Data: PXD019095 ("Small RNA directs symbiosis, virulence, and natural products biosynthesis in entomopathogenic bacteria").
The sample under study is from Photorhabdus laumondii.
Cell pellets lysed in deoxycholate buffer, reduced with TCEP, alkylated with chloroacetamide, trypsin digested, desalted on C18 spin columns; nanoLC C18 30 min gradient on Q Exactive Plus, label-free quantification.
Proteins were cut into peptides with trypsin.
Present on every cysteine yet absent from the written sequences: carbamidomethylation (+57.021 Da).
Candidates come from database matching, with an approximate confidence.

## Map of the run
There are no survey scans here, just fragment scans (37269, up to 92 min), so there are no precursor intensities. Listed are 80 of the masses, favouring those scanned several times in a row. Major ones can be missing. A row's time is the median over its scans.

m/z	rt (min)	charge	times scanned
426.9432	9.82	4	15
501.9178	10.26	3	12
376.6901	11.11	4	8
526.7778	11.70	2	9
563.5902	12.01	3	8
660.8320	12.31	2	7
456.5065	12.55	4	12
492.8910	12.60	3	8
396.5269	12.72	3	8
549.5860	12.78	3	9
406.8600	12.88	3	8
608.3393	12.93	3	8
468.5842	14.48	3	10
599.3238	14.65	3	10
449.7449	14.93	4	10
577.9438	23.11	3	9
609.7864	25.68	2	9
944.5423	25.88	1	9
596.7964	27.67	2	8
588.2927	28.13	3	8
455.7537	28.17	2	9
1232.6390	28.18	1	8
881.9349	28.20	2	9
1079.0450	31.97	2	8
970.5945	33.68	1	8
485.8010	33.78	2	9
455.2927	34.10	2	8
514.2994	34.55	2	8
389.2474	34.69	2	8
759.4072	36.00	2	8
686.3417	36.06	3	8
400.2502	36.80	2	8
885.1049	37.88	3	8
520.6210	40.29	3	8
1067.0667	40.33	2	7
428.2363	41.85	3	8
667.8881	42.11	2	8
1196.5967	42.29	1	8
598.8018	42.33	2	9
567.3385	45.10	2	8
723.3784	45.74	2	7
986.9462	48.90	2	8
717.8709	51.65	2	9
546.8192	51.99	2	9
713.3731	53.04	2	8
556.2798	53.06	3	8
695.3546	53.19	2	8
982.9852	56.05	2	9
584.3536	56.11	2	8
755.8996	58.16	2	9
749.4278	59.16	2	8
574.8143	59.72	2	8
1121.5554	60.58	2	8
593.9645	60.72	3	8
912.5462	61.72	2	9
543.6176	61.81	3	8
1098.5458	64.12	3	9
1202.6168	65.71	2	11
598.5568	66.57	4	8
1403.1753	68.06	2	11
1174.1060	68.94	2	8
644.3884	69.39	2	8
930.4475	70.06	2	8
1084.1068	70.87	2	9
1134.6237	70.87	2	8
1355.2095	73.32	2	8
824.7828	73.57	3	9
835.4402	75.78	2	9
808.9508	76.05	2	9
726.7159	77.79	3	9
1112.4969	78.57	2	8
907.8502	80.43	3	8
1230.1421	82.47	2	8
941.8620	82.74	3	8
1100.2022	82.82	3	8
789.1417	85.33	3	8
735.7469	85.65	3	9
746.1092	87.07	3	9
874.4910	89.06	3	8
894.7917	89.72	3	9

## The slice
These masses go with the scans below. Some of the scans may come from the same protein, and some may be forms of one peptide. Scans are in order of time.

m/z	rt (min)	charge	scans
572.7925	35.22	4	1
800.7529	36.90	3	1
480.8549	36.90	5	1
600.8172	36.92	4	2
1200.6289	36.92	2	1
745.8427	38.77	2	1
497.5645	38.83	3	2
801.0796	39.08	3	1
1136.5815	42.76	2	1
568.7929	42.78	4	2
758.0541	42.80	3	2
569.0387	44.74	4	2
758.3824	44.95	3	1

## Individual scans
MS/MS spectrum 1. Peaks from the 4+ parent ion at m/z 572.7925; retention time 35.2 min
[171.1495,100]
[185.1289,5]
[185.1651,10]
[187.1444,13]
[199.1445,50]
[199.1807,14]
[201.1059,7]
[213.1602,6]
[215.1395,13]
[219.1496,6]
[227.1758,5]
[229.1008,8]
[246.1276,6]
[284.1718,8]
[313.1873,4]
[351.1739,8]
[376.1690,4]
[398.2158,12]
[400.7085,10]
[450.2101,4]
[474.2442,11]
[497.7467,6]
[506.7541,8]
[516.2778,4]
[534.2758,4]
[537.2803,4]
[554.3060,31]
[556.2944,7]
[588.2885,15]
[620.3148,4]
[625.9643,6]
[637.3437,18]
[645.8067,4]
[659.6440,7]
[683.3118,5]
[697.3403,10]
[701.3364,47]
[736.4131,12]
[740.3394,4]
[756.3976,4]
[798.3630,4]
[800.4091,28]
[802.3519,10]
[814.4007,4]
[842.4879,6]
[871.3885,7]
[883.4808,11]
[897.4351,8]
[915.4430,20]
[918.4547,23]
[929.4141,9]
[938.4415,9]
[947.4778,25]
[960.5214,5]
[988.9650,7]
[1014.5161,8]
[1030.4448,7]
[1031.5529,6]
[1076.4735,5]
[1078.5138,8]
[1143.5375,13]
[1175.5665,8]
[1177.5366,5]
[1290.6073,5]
Likeliest peptide: VVLTGPSKDDTPMFVM[+15.9949]GVNHK (confidence 99%)
Explained peaks: a2 at 171.1495; int VL-CO at 185.1651; int LT-CO at 187.1444; b2 at 199.1445; int PM-CO at 201.1059; int VL at 213.1602; int LT at 215.1395; int PM at 229.1008; y2 at 284.1718; int PSK at 313.1873; y6++ at 351.1739; int PMF at 376.1690; y3 at 398.2158; y7++ at 400.7085; y8++ at 474.2442; y5-NH3 at 537.2803; y5 at 554.3060; y10-CH4SO++ at 556.2944; y10++ at 588.2885; y17+++ at 625.9643; y6-CH4SO at 637.3437; y18+++ at 659.6440; y19+++ at 697.3403; y6 at 701.3364; y7-CH4SO at 736.4131; y7 at 800.4091; y8-CH4SO at 883.4808; y17++ at 938.4415; y8 at 947.4778; y18++ at 988.9650; y9-CH4SO at 1014.5161; y9 at 1078.5138; y10 at 1175.5665

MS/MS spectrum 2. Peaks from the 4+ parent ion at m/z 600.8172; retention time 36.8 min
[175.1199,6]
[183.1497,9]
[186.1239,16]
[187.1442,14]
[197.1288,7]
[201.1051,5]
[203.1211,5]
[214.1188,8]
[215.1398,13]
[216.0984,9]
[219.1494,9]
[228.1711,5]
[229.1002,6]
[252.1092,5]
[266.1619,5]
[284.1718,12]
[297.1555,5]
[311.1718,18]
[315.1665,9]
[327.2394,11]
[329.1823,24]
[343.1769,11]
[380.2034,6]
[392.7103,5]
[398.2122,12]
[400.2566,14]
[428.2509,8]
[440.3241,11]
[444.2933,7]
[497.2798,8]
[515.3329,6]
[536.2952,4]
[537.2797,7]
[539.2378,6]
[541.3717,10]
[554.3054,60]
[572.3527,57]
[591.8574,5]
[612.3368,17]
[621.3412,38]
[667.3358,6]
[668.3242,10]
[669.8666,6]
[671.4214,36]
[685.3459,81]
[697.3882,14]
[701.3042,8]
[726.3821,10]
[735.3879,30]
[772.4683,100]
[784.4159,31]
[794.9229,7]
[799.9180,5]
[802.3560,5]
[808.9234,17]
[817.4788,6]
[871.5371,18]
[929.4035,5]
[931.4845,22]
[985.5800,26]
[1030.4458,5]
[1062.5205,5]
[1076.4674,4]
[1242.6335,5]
Against scan 1, the neutral mass is about 112.10 Da heavier. The peaks in common include that scan's y2, y3 and y5.
Likeliest peptide: KVVLTGPSKDDTPMFVMGVNHK (confidence 99%)
Explained peaks: int VN-CO at 186.1239; int LT-CO at 187.1442; int LT-H2O at 197.1288; int PM-CO at 201.1051; int VN at 214.1188; int LT at 215.1398; b2 at 228.1711; int PM at 229.1002; int NH at 252.1092; y2-H2O at 266.1619; y2 at 284.1718; b3 at 327.2394; y6++ at 343.1769; y3-H2O at 380.2034; y7++ at 392.7103; y3 at 398.2122; b4 at 440.3241; y4 at 497.2798; y5-NH3 at 537.2797; b5 at 541.3717; y5 at 554.3054; b12-H2O++ at 612.3368; b12++ at 621.3412; b13++ at 669.8666; y6 at 685.3459; b14-H2O++ at 726.3821; b14++ at 735.3879; y7 at 784.4159; b15-H2O++ at 799.9180; b15++ at 808.9234; y8 at 931.4845; y9 at 1062.5205

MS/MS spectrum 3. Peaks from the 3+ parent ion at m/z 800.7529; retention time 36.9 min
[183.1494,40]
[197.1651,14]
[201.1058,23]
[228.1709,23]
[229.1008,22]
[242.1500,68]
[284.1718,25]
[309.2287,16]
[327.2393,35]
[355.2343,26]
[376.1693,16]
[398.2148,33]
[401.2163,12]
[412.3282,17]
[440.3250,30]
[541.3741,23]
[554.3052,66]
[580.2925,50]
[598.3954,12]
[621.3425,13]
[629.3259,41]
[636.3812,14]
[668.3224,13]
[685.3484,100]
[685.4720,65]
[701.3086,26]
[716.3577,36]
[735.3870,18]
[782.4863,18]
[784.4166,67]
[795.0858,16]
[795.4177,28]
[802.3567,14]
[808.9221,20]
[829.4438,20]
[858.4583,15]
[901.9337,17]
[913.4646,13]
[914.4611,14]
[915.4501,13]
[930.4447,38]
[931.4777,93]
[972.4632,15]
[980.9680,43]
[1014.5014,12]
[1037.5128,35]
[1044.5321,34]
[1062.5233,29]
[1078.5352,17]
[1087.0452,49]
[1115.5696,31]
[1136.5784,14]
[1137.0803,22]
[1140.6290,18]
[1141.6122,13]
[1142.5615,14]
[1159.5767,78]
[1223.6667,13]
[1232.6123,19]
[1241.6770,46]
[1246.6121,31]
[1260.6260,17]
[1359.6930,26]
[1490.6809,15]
Same neutral mass as scan 2, at another charge and at about the same time. Recurring here: scan 2's b15++, y2, y3, y5, y6, y7, y8 and y9.
Likeliest peptide: KVVLTGPSKDDTPMFVMGVNHK (confidence 99%)
Explained peaks: int PM-CO at 201.1058; b2 at 228.1709; int PM at 229.1008; y2 at 284.1718; b3-H2O at 309.2287; b3 at 327.2393; int PMF at 376.1693; y3 at 398.2148; a4 at 412.3282; b4 at 440.3250; b5 at 541.3741; y5 at 554.3052; y10++ at 580.2925; b6 at 598.3954; b12++ at 621.3425; y6-NH3 at 668.3224; y6 at 685.3484; b14++ at 735.3870; b8 at 782.4863; y7 at 784.4166; prec-NH3+++ at 795.0858; prec-NH3+++ iso1 at 795.4177; b15++ at 808.9221; b16++ at 858.4583; y16++ at 901.9337; y8-NH3 at 914.4611; y8-NH3 iso1 at 915.4501; y17++ at 930.4447; y8 at 931.4777; y18-NH3++ at 972.4632; y18++ at 980.9680; y19++ at 1037.5128; y9 at 1062.5233; y20-NH3++ at 1078.5352; y20++ at 1087.0452; y21++ at 1136.5784; y21++ iso1 at 1137.0803; b11 at 1140.6290; y10-NH3 at 1142.5615; y10 at 1159.5767; b12-H2O at 1223.6667; b12 at 1241.6770; y11 at 1260.6260; y13 at 1490.6809

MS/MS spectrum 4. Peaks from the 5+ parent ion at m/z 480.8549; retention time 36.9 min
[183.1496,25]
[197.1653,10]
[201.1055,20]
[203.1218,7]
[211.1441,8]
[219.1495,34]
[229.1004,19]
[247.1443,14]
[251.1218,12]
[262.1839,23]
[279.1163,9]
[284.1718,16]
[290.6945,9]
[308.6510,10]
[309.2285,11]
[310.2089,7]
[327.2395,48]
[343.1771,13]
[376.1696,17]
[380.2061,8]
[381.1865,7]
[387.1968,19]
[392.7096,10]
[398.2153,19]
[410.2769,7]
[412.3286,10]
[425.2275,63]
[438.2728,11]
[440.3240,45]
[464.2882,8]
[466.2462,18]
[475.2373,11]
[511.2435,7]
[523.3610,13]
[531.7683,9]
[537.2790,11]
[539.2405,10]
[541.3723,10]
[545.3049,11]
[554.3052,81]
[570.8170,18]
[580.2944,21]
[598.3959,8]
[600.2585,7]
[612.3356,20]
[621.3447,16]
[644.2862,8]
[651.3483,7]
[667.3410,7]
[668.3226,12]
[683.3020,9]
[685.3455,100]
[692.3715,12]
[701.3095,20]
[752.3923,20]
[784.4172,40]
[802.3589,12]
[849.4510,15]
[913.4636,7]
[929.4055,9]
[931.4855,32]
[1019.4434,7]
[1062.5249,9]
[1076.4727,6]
The same neutral mass as scan 3, in a different charge state and at about the same time. Recurring here: scan 3's y2, y3, y5, y6, y7, y8, y9 and y10++.
Likeliest peptide: KVVLTGPSKDDTPMFVMGVNHK (confidence 99%)
Explained peaks: int PM-CO at 201.1055; b2-NH3 at 211.1441; int FV-CO at 219.1495; int PM at 229.1004; int FV at 247.1443; int MF-CO at 251.1218; b5-H2O++ at 262.1839; int MF at 279.1163; y2 at 284.1718; b6-H2O++ at 290.6945; b3-H2O at 309.2285; b3-NH3 at 310.2089; b3 at 327.2395; y6++ at 343.1771; int PMF at 376.1696; y3-H2O at 380.2061; y3-NH3 at 381.1865; y10+++ at 387.1968; y7++ at 392.7096; y3 at 398.2153; a4 at 412.3286; b4 at 440.3240; y8++ at 466.2462; int PMFV at 475.2373; b5-H2O at 523.3610; y9++ at 531.7683; y5-NH3 at 537.2790; b5 at 541.3723; y5 at 554.3052; b11++ at 570.8170; y10++ at 580.2944; b6 at 598.3959; b12-H2O++ at 612.3356; b12++ at 621.3447; int PSKDDT at 644.2862; y6-NH3 at 668.3226; y6 at 685.3455; y7 at 784.4172; b16-H2O++ at 849.4510; y8 at 931.4855; y9 at 1062.5249

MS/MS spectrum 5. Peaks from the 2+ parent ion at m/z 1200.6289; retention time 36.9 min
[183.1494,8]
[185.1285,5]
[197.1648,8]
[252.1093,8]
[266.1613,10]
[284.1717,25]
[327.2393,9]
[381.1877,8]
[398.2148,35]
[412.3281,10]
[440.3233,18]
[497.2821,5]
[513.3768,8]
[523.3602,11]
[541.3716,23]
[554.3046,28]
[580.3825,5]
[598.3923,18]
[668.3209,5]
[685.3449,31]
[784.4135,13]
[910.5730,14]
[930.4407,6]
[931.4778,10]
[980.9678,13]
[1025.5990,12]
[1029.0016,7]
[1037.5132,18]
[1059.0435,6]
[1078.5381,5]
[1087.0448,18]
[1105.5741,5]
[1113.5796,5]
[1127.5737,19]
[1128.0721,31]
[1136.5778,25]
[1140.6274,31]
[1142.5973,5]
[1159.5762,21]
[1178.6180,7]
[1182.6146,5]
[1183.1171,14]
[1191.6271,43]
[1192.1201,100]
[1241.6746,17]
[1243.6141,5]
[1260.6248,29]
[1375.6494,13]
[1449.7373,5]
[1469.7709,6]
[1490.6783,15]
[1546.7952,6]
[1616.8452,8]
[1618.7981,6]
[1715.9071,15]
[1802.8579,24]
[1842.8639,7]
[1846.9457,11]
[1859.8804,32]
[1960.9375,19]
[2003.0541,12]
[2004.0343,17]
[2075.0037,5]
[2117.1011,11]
The same neutral mass as scan 2, at another charge and at about the same time. Recurring here: that scan's b5, y2, y3, y4, y5, y6, y7 and y8.
Likeliest peptide: KVVLTGPSKDDTPMFVMGVNHK (confidence 99%)
Explained peaks: int NH at 252.1093; y2-H2O at 266.1613; y2 at 284.1717; b3 at 327.2393; y3-NH3 at 381.1877; y3 at 398.2148; a4 at 412.3281; b4 at 440.3233; y4 at 497.2821; a5 at 513.3768; b5-H2O at 523.3602; b5 at 541.3716; y5 at 554.3046; b6-H2O at 580.3825; b6 at 598.3923; y6-NH3 at 668.3209; y6 at 685.3449; y7 at 784.4135; b9 at 910.5730; y17++ at 930.4407; y8 at 931.4778; y18++ at 980.9678; b10 at 1025.5990; y19-NH3++ at 1029.0016; y19++ at 1037.5132; b20++ at 1059.0435; y20-NH3++ at 1078.5381; y20++ at 1087.0448; b21++ at 1127.5737; y21-NH3++ at 1128.0721; y21++ at 1136.5778; b11 at 1140.6274; y10 at 1159.5762; prec-H2O++ at 1191.6271; prec-NH3++ at 1192.1201; b12 at 1241.6746; y11 at 1260.6248; y12 at 1375.6494; b14 at 1469.7709; y13 at 1490.6783; b15 at 1616.8452; b16 at 1715.9071; y16 at 1802.8579; y17-NH3 at 1842.8639; b17 at 1846.9457; y17 at 1859.8804; y18 at 1960.9375

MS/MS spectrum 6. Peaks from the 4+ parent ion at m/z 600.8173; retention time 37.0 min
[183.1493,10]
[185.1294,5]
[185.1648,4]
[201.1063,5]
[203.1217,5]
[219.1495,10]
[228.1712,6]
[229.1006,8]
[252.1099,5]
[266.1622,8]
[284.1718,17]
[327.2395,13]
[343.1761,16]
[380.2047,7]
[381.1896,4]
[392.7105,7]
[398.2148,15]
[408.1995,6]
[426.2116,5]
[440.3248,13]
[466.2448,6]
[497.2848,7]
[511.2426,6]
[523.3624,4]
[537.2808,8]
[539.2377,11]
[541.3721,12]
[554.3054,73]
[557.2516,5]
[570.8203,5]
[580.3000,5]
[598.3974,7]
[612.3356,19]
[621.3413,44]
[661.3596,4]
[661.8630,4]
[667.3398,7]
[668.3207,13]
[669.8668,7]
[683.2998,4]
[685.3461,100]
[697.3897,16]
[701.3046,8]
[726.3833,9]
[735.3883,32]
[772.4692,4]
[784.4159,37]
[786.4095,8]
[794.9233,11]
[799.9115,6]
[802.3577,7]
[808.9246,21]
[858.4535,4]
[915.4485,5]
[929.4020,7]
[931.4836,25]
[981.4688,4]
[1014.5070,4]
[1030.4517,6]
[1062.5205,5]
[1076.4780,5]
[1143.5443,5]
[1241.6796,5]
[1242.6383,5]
Same precursor as scan 2 and at about the same time. Shared peaks include scan 2's y4, y5, y6, y6++, y7, y7++, y8 and y9.
Likeliest peptide: KVVLTGPSKDDTPMFVMGVNHK (confidence 99%)
Explained peaks: int PM-CO at 201.1063; b2 at 228.1712; int PM at 229.1006; int NH at 252.1099; y2-H2O at 266.1622; y2 at 284.1718; b3 at 327.2395; y6++ at 343.1761; y3-H2O at 380.2047; y3-NH3 at 381.1896; y7++ at 392.7105; y3 at 398.2148; int GVNH at 408.1995; b4 at 440.3248; y8++ at 466.2448; y4 at 497.2848; b5-H2O at 523.3624; y5-NH3 at 537.2808; b5 at 541.3721; y5 at 554.3054; b11++ at 570.8203; b6 at 598.3974; b12-H2O++ at 612.3356; b12++ at 621.3413; b13-NH3++ at 661.3596; b13-NH3++ iso1 at 661.8630; y6-NH3 at 668.3207; b13++ at 669.8668; y6 at 685.3461; b14-H2O++ at 726.3833; b14++ at 735.3883; y7 at 784.4159; b15-H2O++ at 799.9115; b15++ at 808.9246; b16++ at 858.4535; y8 at 931.4836; y9 at 1062.5205; b12 at 1241.6796

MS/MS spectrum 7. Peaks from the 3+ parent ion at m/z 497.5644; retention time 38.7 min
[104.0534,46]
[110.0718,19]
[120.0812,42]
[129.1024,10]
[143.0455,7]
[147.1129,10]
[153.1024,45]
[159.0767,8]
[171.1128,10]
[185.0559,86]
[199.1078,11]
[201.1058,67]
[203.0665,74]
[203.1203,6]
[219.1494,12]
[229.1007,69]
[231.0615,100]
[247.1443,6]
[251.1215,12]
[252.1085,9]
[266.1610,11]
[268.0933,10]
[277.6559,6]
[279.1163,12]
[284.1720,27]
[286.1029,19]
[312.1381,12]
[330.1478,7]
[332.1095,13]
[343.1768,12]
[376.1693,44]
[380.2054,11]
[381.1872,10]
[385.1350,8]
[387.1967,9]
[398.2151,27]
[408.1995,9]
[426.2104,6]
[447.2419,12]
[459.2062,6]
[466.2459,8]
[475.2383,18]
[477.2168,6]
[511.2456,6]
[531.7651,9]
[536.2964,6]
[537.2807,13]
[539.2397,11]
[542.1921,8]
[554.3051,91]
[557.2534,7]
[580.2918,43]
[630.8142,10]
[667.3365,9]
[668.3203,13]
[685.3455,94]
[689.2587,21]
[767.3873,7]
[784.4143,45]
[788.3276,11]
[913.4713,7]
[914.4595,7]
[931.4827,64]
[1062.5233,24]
Against scan 3, this peptide measures about 909.57 Da lighter. The peaks in common include scan 3's y2, y3, y5, y6, y7, y8, y9 and y10++. Moved by the same mass: scan 3's b11 to 231.0615 (b2 here), b12 to 332.1095 (b3 here).
Likeliest peptide: DDTPMFVMGVNHK (confidence 99%)
Explained peaks: imm(M) at 104.0534; imm(H) at 110.0718; imm(F) at 120.0812; y1-H2O at 129.1024; y1 at 147.1129; int TP-CO at 171.1128; int TP at 199.1078; int PM-CO at 201.1058; a2 at 203.0665; int FV-CO at 219.1494; int PM at 229.1007; b2 at 231.0615; int FV at 247.1443; int MF-CO at 251.1215; int NH at 252.1085; y2-H2O at 266.1610; y5++ at 277.6559; int MF at 279.1163; y2 at 284.1720; int TPM-H2O at 312.1381; int TPM at 330.1478; b3 at 332.1095; y6++ at 343.1768; int PMF at 376.1693; y3-H2O at 380.2054; y3-NH3 at 381.1872; y10+++ at 387.1967; y3 at 398.2151; int GVNH at 408.1995; y8++ at 466.2459; int PMFV at 475.2383; int TPMF at 477.2168; y9++ at 531.7651; y5-NH3 at 537.2807; b5-H2O at 542.1921; y5 at 554.3051; y10++ at 580.2918; y11++ at 630.8142; y6-NH3 at 668.3203; y6 at 685.3455; b6-H2O at 689.2587; y7-NH3 at 767.3873; y7 at 784.4143; b7-H2O at 788.3276; y8-NH3 at 914.4595; y8 at 931.4827; y9 at 1062.5233

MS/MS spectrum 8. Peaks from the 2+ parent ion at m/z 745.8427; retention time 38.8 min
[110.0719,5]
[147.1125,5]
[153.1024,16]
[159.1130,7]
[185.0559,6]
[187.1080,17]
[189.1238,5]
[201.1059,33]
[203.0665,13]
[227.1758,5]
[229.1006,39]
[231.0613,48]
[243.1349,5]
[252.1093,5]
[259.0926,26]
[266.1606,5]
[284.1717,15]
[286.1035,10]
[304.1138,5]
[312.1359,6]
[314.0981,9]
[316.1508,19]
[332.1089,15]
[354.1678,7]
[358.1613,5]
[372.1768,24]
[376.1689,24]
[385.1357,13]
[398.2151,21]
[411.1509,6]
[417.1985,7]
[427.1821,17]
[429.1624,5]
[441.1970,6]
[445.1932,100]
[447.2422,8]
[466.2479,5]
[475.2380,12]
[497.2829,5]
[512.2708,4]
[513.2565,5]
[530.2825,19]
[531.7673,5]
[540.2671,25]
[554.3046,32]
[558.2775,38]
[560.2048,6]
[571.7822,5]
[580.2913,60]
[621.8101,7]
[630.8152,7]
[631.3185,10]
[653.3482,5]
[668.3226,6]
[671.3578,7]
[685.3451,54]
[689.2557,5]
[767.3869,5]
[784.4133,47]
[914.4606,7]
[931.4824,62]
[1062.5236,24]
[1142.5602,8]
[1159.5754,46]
Same neutral mass as scan 7, at another charge and at about the same time. Shared peaks include scan 7's y6, y7, y8, y8++, y9, y9++, y10++ and y11++.
Likeliest peptide: DDTPMFVMGVNHK (confidence 99%)
Explained peaks: imm(H) at 110.0719; y1 at 147.1125; int PM-CO at 201.1059; a2 at 203.0665; int PM at 229.1006; b2 at 231.0613; int NH at 252.1093; y2-H2O at 266.1606; y2 at 284.1717; a3 at 304.1138; b3-H2O at 314.0981; b3 at 332.1089; int PMF at 376.1689; y3 at 398.2151; b4-H2O at 411.1509; b4 at 429.1624; y8++ at 466.2479; int PMFV at 475.2380; y4 at 497.2829; y9++ at 531.7673; y5 at 554.3046; b5 at 560.2048; y10-NH3++ at 571.7822; y10++ at 580.2913; y11-H2O++ at 621.8101; y11++ at 630.8152; y11++ iso1 at 631.3185; y6-NH3 at 668.3226; y6 at 685.3451; b6-H2O at 689.2557; y7-NH3 at 767.3869; y7 at 784.4133; y8-NH3 at 914.4606; y8 at 931.4824; y9 at 1062.5236; y10 at 1159.5754

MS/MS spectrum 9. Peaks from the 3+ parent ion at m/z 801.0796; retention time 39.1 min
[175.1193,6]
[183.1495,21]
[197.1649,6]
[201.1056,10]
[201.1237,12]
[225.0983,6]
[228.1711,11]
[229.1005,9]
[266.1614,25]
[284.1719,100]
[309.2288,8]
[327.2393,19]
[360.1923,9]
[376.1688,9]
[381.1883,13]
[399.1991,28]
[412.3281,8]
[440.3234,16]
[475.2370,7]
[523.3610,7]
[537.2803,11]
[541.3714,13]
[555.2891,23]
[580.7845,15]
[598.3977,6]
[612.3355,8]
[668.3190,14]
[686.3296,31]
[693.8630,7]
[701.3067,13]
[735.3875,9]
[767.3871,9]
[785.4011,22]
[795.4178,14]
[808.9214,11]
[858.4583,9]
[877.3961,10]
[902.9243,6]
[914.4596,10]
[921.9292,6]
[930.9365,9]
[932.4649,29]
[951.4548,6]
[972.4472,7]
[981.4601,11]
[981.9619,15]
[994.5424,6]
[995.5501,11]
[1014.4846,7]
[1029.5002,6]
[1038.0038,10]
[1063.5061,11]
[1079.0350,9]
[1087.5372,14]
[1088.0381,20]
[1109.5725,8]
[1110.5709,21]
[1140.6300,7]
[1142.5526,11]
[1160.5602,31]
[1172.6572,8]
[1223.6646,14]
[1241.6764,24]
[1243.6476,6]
Compared with scan 5, this peptide measures about 0.97 Da heavier. Recurring here: scan 5's b3, b4, b5, b6, b11, b12 and y2. Moved by the same mass: that scan's y3 to 399.1991, y5 to 555.2891, y6 to 686.3296, y7 to 785.4011, y8 to 932.4649.
Likeliest peptide: KVVLTGPSKDDTPMFVMGVN[+0.9840]HK (confidence 99%)
Explained peaks: int PM-CO at 201.1056; b2 at 228.1711; int PM at 229.1005; y2-H2O at 266.1614; y2 at 284.1719; b3-H2O at 309.2288; b3 at 327.2393; int PMF at 376.1688; y3-H2O at 381.1883; y3 at 399.1991; a4 at 412.3281; b4 at 440.3234; int PMFV at 475.2370; b5-H2O at 523.3610; b5 at 541.3714; y5 at 555.2891; y10++ at 580.7845; b6 at 598.3977; b12-H2O++ at 612.3355; y6 at 686.3296; b14++ at 735.3875; y7 at 785.4011; b15++ at 808.9214; b16++ at 858.4583; y17-H2O++ at 921.9292; y17++ at 930.9365; y8 at 932.4649; y18-H2O++ at 972.4472; y18++ at 981.4601; y18++ iso1 at 981.9619; y19++ at 1038.0038; y9 at 1063.5061; y20++ at 1087.5372; y20++ iso1 at 1088.0381; b11 at 1140.6300; y10 at 1160.5602; b12-H2O at 1223.6646; b12 at 1241.6764

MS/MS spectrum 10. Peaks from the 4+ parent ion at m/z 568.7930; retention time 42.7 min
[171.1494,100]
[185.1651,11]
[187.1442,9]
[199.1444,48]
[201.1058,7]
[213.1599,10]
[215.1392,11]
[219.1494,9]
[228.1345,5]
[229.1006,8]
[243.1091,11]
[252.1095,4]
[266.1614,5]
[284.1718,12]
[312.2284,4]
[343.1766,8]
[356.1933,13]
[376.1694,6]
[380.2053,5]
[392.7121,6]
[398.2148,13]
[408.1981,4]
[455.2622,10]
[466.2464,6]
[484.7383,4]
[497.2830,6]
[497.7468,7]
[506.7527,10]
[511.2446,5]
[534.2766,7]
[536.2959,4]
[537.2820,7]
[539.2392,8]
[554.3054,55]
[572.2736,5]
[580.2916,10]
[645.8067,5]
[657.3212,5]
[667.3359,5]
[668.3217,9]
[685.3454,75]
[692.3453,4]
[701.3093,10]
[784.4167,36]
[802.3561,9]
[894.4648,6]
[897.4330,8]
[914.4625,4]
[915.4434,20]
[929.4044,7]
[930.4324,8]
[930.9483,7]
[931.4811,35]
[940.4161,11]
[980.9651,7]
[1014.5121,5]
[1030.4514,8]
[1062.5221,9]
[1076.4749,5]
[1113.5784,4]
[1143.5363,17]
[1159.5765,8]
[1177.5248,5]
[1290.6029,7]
Relative to scan 1, this peptide measures about 16.00 Da lighter. The peaks in common include scan 1's b2, y2, y3 and y5. Shifted by that mass, divided by the ion's charge: that scan's y6 to 685.3454, y6++ to 343.1766, y7 to 784.4167, y7++ to 392.7121, y8 to 931.4811.
Likeliest peptide: VVLTGPSKDDTPMFVMGVNHK (confidence 99%)
Explained peaks: a2 at 171.1494; int VL-CO at 185.1651; int LT-CO at 187.1442; b2 at 199.1444; int PM-CO at 201.1058; int VL at 213.1599; int LT at 215.1392; int PM at 229.1006; int NH at 252.1095; y2-H2O at 266.1614; y2 at 284.1718; b3 at 312.2284; y6++ at 343.1766; int PMF at 376.1694; y3-H2O at 380.2053; y7++ at 392.7121; y3 at 398.2148; int GVNH at 408.1981; y8++ at 466.2464; y4 at 497.2830; y5-NH3 at 537.2820; y5 at 554.3054; y10++ at 580.2916; y6-NH3 at 668.3217; y6 at 685.3454; y7 at 784.4167; y8-NH3 at 914.4625; y8 at 931.4811; y18++ at 980.9651; y9 at 1062.5221; b11 at 1113.5784; y10 at 1159.5765

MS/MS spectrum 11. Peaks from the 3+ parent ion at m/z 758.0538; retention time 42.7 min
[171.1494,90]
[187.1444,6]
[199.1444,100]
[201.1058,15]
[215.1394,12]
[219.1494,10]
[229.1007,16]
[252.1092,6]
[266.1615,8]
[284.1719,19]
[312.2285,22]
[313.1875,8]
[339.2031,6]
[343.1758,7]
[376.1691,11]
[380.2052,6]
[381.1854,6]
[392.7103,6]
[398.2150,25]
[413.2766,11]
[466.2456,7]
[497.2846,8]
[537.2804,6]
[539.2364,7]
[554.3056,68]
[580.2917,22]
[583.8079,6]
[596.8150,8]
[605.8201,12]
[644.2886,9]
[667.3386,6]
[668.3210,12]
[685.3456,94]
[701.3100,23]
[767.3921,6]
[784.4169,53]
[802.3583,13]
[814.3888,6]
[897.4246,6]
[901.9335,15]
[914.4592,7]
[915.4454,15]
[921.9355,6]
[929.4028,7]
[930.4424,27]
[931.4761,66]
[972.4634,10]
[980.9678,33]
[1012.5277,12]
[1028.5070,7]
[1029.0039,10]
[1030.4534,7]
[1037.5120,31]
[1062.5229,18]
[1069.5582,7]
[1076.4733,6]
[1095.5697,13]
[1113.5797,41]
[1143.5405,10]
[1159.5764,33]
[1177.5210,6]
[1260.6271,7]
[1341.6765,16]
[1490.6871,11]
The same neutral mass as scan 10, at another charge and at about the same time. The peaks in common include scan 10's y7, y7++, y8, y8++, y9, y10, y10++ and y18++.
Likeliest peptide: VVLTGPSKDDTPMFVMGVNHK (confidence 99%)
Explained peaks: a2 at 171.1494; int LT-CO at 187.1444; b2 at 199.1444; int PM-CO at 201.1058; int LT at 215.1394; int PM at 229.1007; int NH at 252.1092; y2-H2O at 266.1615; y2 at 284.1719; b3 at 312.2285; int PSK at 313.1875; y6++ at 343.1758; int PMF at 376.1691; y3-H2O at 380.2052; y3-NH3 at 381.1854; y7++ at 392.7103; y3 at 398.2150; b4 at 413.2766; y8++ at 466.2456; y4 at 497.2846; y5-NH3 at 537.2804; y5 at 554.3056; y10++ at 580.2917; b12-H2O++ at 596.8150; b12++ at 605.8201; int PSKDDT at 644.2886; y6-NH3 at 668.3210; y6 at 685.3456; y7-NH3 at 767.3921; y7 at 784.4169; y16++ at 901.9335; y8-NH3 at 914.4592; y17-NH3++ at 921.9355; y17++ at 930.4424; y8 at 931.4761; y18-NH3++ at 972.4634; y18++ at 980.9678; b10 at 1012.5277; y19-H2O++ at 1028.5070; y19-NH3++ at 1029.0039; y19++ at 1037.5120; y9 at 1062.5229; b11-H2O at 1095.5697; b11 at 1113.5797; y10 at 1159.5764; y11 at 1260.6271; b13 at 1341.6765; y13 at 1490.6871

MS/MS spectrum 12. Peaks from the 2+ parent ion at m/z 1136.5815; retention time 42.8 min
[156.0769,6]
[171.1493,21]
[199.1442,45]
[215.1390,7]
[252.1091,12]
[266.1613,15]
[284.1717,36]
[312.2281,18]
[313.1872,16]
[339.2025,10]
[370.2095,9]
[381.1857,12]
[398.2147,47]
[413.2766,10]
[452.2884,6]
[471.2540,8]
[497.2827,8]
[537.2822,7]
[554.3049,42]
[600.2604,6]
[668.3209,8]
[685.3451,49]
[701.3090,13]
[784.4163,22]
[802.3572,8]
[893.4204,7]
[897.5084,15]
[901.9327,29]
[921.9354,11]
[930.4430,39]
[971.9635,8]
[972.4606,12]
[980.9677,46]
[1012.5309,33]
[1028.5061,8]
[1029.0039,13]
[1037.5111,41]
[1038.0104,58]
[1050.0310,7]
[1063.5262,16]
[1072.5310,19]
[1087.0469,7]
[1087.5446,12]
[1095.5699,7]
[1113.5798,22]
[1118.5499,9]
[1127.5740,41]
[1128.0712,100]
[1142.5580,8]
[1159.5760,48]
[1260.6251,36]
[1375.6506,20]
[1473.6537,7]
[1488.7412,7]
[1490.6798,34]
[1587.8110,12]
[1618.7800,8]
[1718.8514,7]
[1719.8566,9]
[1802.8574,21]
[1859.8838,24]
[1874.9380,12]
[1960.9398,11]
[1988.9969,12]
Same neutral mass as scan 10, in a different charge state and at about the same time. Shared peaks include scan 10's y2, y3, y4, y5, y6, y7, y10 and y18++.
Likeliest peptide: VVLTGPSKDDTPMFVMGVNHK (confidence 99%)
Explained peaks: a2 at 171.1493; b2 at 199.1442; int LT at 215.1390; int NH at 252.1091; y2-H2O at 266.1613; y2 at 284.1717; b3 at 312.2281; int PSK at 313.1872; int GPSK at 370.2095; y3-NH3 at 381.1857; y3 at 398.2147; b4 at 413.2766; b5-H2O at 452.2884; y4 at 497.2827; y5-NH3 at 537.2822; y5 at 554.3049; y6-NH3 at 668.3209; y6 at 685.3451; y7 at 784.4163; y16-NH3++ at 893.4204; b9 at 897.5084; y16++ at 901.9327; y17-NH3++ at 921.9354; y17++ at 930.4430; y18-H2O++ at 971.9635; y18-NH3++ at 972.4606; y18++ at 980.9677; b10 at 1012.5309; y19-H2O++ at 1028.5061; y19-NH3++ at 1029.0039; y19++ at 1037.5111; y19++ iso1 at 1038.0104; b20++ at 1063.5262; y20++ at 1087.0469; y20++ iso1 at 1087.5446; b11-H2O at 1095.5699; b11 at 1113.5798; prec-H2O++ at 1127.5740; prec-NH3++ at 1128.0712; y10-NH3 at 1142.5580; y10 at 1159.5760; y11 at 1260.6251; y12 at 1375.6506; y13-NH3 at 1473.6537; b14 at 1488.7412; y13 at 1490.6798; b15 at 1587.8110; y14 at 1618.7800; b16 at 1718.8514; b16 iso1 at 1719.8566; y16 at 1802.8574; y17 at 1859.8838; b18 at 1874.9380; y18 at 1960.9398; b19 at 1988.9969

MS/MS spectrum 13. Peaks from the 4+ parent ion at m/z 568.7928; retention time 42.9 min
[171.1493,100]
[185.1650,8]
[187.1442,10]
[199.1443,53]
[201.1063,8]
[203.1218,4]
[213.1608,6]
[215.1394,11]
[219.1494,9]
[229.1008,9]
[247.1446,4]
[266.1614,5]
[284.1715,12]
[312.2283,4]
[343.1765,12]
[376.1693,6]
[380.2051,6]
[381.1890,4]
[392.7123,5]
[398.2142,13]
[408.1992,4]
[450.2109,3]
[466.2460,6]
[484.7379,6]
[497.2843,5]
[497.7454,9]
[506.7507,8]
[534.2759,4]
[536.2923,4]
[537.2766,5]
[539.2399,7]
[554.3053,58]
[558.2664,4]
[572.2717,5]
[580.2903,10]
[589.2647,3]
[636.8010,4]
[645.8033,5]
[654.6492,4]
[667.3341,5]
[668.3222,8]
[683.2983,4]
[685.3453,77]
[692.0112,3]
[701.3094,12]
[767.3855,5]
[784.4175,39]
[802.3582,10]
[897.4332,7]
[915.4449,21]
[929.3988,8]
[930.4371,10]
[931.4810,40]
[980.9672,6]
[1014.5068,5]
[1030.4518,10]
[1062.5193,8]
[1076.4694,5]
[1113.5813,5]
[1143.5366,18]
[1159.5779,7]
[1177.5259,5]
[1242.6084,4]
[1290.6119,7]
Same precursor as scan 10 and at about the same time. The peaks in common include scan 10's y7, y7++, y8, y8++, y9, y10, y10++ and y18++.
Likeliest peptide: VVLTGPSKDDTPMFVMGVNHK (confidence 99%)
Explained peaks: a2 at 171.1493; int VL-CO at 185.1650; int LT-CO at 187.1442; b2 at 199.1443; int PM-CO at 201.1063; int VL at 213.1608; int LT at 215.1394; int FV-CO at 219.1494; int PM at 229.1008; int FV at 247.1446; y2-H2O at 266.1614; y2 at 284.1715; b3 at 312.2283; y6++ at 343.1765; int PMF at 376.1693; y3-H2O at 380.2051; y3-NH3 at 381.1890; y7++ at 392.7123; y3 at 398.2142; int GVNH at 408.1992; y8++ at 466.2460; y4 at 497.2843; y5-NH3 at 537.2766; y5 at 554.3053; y10++ at 580.2903; y6-NH3 at 668.3222; y6 at 685.3453; y19+++ at 692.0112; y7-NH3 at 767.3855; y7 at 784.4175; y17++ at 930.4371; y8 at 931.4810; y18++ at 980.9672; y9 at 1062.5193; b11 at 1113.5813; y10 at 1159.5779; y11-H2O at 1242.6084

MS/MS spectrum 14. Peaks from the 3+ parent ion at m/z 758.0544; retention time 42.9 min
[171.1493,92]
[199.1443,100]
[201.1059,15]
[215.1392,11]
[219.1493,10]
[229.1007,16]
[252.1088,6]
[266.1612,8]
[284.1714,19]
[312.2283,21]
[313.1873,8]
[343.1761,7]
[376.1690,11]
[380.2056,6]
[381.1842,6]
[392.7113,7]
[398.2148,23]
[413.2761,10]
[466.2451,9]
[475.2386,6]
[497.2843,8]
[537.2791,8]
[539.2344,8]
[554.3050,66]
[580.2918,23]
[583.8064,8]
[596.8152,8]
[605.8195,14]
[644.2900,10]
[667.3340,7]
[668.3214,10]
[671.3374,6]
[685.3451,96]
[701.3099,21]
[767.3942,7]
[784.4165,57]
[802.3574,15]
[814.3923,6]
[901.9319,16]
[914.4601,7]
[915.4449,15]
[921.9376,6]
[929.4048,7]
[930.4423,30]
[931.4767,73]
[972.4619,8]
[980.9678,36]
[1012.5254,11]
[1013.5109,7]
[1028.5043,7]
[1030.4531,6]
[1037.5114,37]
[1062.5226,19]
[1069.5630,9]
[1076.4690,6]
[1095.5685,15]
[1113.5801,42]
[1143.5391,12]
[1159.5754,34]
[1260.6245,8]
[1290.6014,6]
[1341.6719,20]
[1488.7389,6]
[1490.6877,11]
Same neutral mass as scan 13, at another charge and at about the same time. The peaks in common include scan 13's y7++, y8, y8++, y9, y10, y10++, y17++ and y18++.
Likeliest peptide: VVLTGPSKDDTPMFVMGVNHK (confidence 99%)
Explained peaks: a2 at 171.1493; b2 at 199.1443; int PM-CO at 201.1059; int LT at 215.1392; int PM at 229.1007; int NH at 252.1088; y2-H2O at 266.1612; y2 at 284.1714; b3 at 312.2283; int PSK at 313.1873; y6++ at 343.1761; int PMF at 376.1690; y3-H2O at 380.2056; y3-NH3 at 381.1842; y7++ at 392.7113; y3 at 398.2148; b4 at 413.2761; y8++ at 466.2451; int PMFV at 475.2386; y4 at 497.2843; y5-NH3 at 537.2791; y5 at 554.3050; y10++ at 580.2918; b12-H2O++ at 596.8152; b12++ at 605.8195; int PSKDDT at 644.2900; y6-NH3 at 668.3214; b13++ at 671.3374; y6 at 685.3451; y7-NH3 at 767.3942; y7 at 784.4165; y16++ at 901.9319; y8-NH3 at 914.4601; y17-NH3++ at 921.9376; y17++ at 930.4423; y8 at 931.4767; y18-NH3++ at 972.4619; y18++ at 980.9678; b10 at 1012.5254; y19-H2O++ at 1028.5043; y19++ at 1037.5114; y9 at 1062.5226; b11-H2O at 1095.5685; b11 at 1113.5801; y10 at 1159.5754; y11 at 1260.6245; b13 at 1341.6719; b14 at 1488.7389; y13 at 1490.6877

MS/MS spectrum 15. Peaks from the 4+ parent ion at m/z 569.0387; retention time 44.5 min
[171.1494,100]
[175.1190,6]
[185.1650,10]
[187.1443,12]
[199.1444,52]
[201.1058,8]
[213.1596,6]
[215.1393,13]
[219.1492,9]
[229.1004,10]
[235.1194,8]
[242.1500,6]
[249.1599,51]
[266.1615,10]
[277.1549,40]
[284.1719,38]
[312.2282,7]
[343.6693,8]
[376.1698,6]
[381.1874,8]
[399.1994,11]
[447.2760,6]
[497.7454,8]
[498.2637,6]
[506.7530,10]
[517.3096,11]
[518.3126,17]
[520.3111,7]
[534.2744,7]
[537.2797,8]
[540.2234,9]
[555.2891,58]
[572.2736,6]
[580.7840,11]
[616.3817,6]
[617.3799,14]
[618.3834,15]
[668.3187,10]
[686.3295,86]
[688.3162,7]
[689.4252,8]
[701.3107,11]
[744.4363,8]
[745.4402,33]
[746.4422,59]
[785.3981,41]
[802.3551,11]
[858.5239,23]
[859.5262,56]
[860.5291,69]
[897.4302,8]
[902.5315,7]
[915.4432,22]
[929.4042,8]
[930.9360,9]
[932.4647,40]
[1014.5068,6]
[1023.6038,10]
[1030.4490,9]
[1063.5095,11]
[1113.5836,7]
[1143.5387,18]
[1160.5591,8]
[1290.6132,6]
Relative to scan 12, the neutral mass is about 0.98 Da heavier. Shared peaks include that scan's b2, b3, b11 and y2. Moved by the same mass: scan 12's y3 to 399.1994, y4 to 498.2637, y5 to 555.2891, y6 to 686.3295, y7 to 785.3981.
Likeliest peptide: VVLTGPSKDDTPMFVMGVN[+0.9840]HK (confidence 99%)
Explained peaks: a2 at 171.1494; int VL-CO at 185.1650; int LT-CO at 187.1443; b2 at 199.1444; int PM-CO at 201.1058; int VL at 213.1596; int LT at 215.1393; int PM at 229.1004; y2-H2O at 266.1615; y2 at 284.1719; b3 at 312.2282; y6++ at 343.6693; int PMF at 376.1698; y3-H2O at 381.1874; y3 at 399.1994; y4 at 498.2637; y5 at 555.2891; y10-NH3++ at 572.2736; y10++ at 580.7840; y6 at 686.3295; y7 at 785.3981; y8-NH3 at 915.4432; y17++ at 930.9360; y8 at 932.4647; y9 at 1063.5095; b11 at 1113.5836; y10-NH3 at 1143.5387; y10 at 1160.5591

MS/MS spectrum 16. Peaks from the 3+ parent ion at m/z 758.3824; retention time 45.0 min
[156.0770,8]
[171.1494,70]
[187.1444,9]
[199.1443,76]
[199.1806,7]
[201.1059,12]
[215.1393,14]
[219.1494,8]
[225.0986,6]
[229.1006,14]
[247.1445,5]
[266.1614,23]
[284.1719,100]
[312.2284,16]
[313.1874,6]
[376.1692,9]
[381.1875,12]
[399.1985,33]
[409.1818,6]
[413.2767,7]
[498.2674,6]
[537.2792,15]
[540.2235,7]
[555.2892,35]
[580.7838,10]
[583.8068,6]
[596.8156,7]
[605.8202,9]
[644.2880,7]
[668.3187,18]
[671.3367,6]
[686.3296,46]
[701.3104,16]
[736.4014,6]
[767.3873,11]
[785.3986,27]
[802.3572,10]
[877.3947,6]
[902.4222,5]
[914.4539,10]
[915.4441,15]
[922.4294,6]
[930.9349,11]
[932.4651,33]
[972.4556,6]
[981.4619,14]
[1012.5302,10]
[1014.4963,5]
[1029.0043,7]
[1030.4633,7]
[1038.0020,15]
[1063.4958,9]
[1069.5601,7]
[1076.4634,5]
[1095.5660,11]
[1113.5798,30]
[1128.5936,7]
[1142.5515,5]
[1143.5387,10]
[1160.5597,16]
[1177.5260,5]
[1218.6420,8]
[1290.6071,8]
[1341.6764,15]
Same neutral mass as scan 15, at another charge and at about the same time. The peaks in common include scan 15's y4, y5, y6, y7, y8, y10, y10++ and y17++.
Likeliest peptide: VVLTGPSKDDTPMFVMGVN[+0.9840]HK (confidence 99%)
Explained peaks: a2 at 171.1494; int LT-CO at 187.1444; b2 at 199.1443; int PM-CO at 201.1059; int LT at 215.1393; int FV-CO at 219.1494; int PM at 229.1006; int FV at 247.1445; y2-H2O at 266.1614; y2 at 284.1719; b3 at 312.2284; int PSK at 313.1874; int PMF at 376.1692; y3-H2O at 381.1875; y3 at 399.1985; int GVN[+0.9840]H at 409.1818; b4 at 413.2767; y4 at 498.2674; y5 at 555.2892; y10++ at 580.7838; b12-H2O++ at 596.8156; b12++ at 605.8202; int PSKDDT at 644.2880; b13++ at 671.3367; y6 at 686.3296; y7 at 785.3986; y16++ at 902.4222; y8-NH3 at 915.4441; y17-NH3++ at 922.4294; y17++ at 930.9349; y8 at 932.4651; y18-H2O++ at 972.4556; y18++ at 981.4619; b10 at 1012.5302; y19-H2O++ at 1029.0043; y19++ at 1038.0020; b11-H2O at 1095.5660; b11 at 1113.5798; y10-NH3 at 1143.5387; y10 at 1160.5597; b13 at 1341.6764

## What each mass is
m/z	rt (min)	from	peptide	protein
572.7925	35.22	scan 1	VVLTGPSKDDTPMFVM[+15.9949]GVNHK	gapA
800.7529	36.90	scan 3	KVVLTGPSKDDTPMFVMGVNHK	gapA
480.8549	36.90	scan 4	KVVLTGPSKDDTPMFVMGVNHK	gapA
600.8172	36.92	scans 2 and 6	KVVLTGPSKDDTPMFVMGVNHK	gapA
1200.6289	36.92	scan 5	KVVLTGPSKDDTPMFVMGVNHK	gapA
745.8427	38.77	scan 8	DDTPMFVMGVNHK	gapA
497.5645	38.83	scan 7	DDTPMFVMGVNHK	gapA
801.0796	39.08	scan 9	KVVLTGPSKDDTPMFVMGVN[+0.9840]HK	gapA
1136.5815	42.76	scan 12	VVLTGPSKDDTPMFVMGVNHK	gapA
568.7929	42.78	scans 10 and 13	VVLTGPSKDDTPMFVMGVNHK	gapA
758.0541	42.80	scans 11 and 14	VVLTGPSKDDTPMFVMGVNHK	gapA
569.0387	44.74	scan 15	VVLTGPSKDDTPMFVMGVN[+0.9840]HK	gapA
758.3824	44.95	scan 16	VVLTGPSKDDTPMFVMGVN[+0.9840]HK	gapA

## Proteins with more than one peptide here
- Scans 1, 2, 3, 4, 5, 6, 7, 8, 9, 10, 11, 12, 13, 14, 15 and 16: 3 peptides of Glyceraldehyde-3-phosphate dehydrogenase (gapA, A0A6L9JG18). These scans cover residues 116-137 of its 331 residues.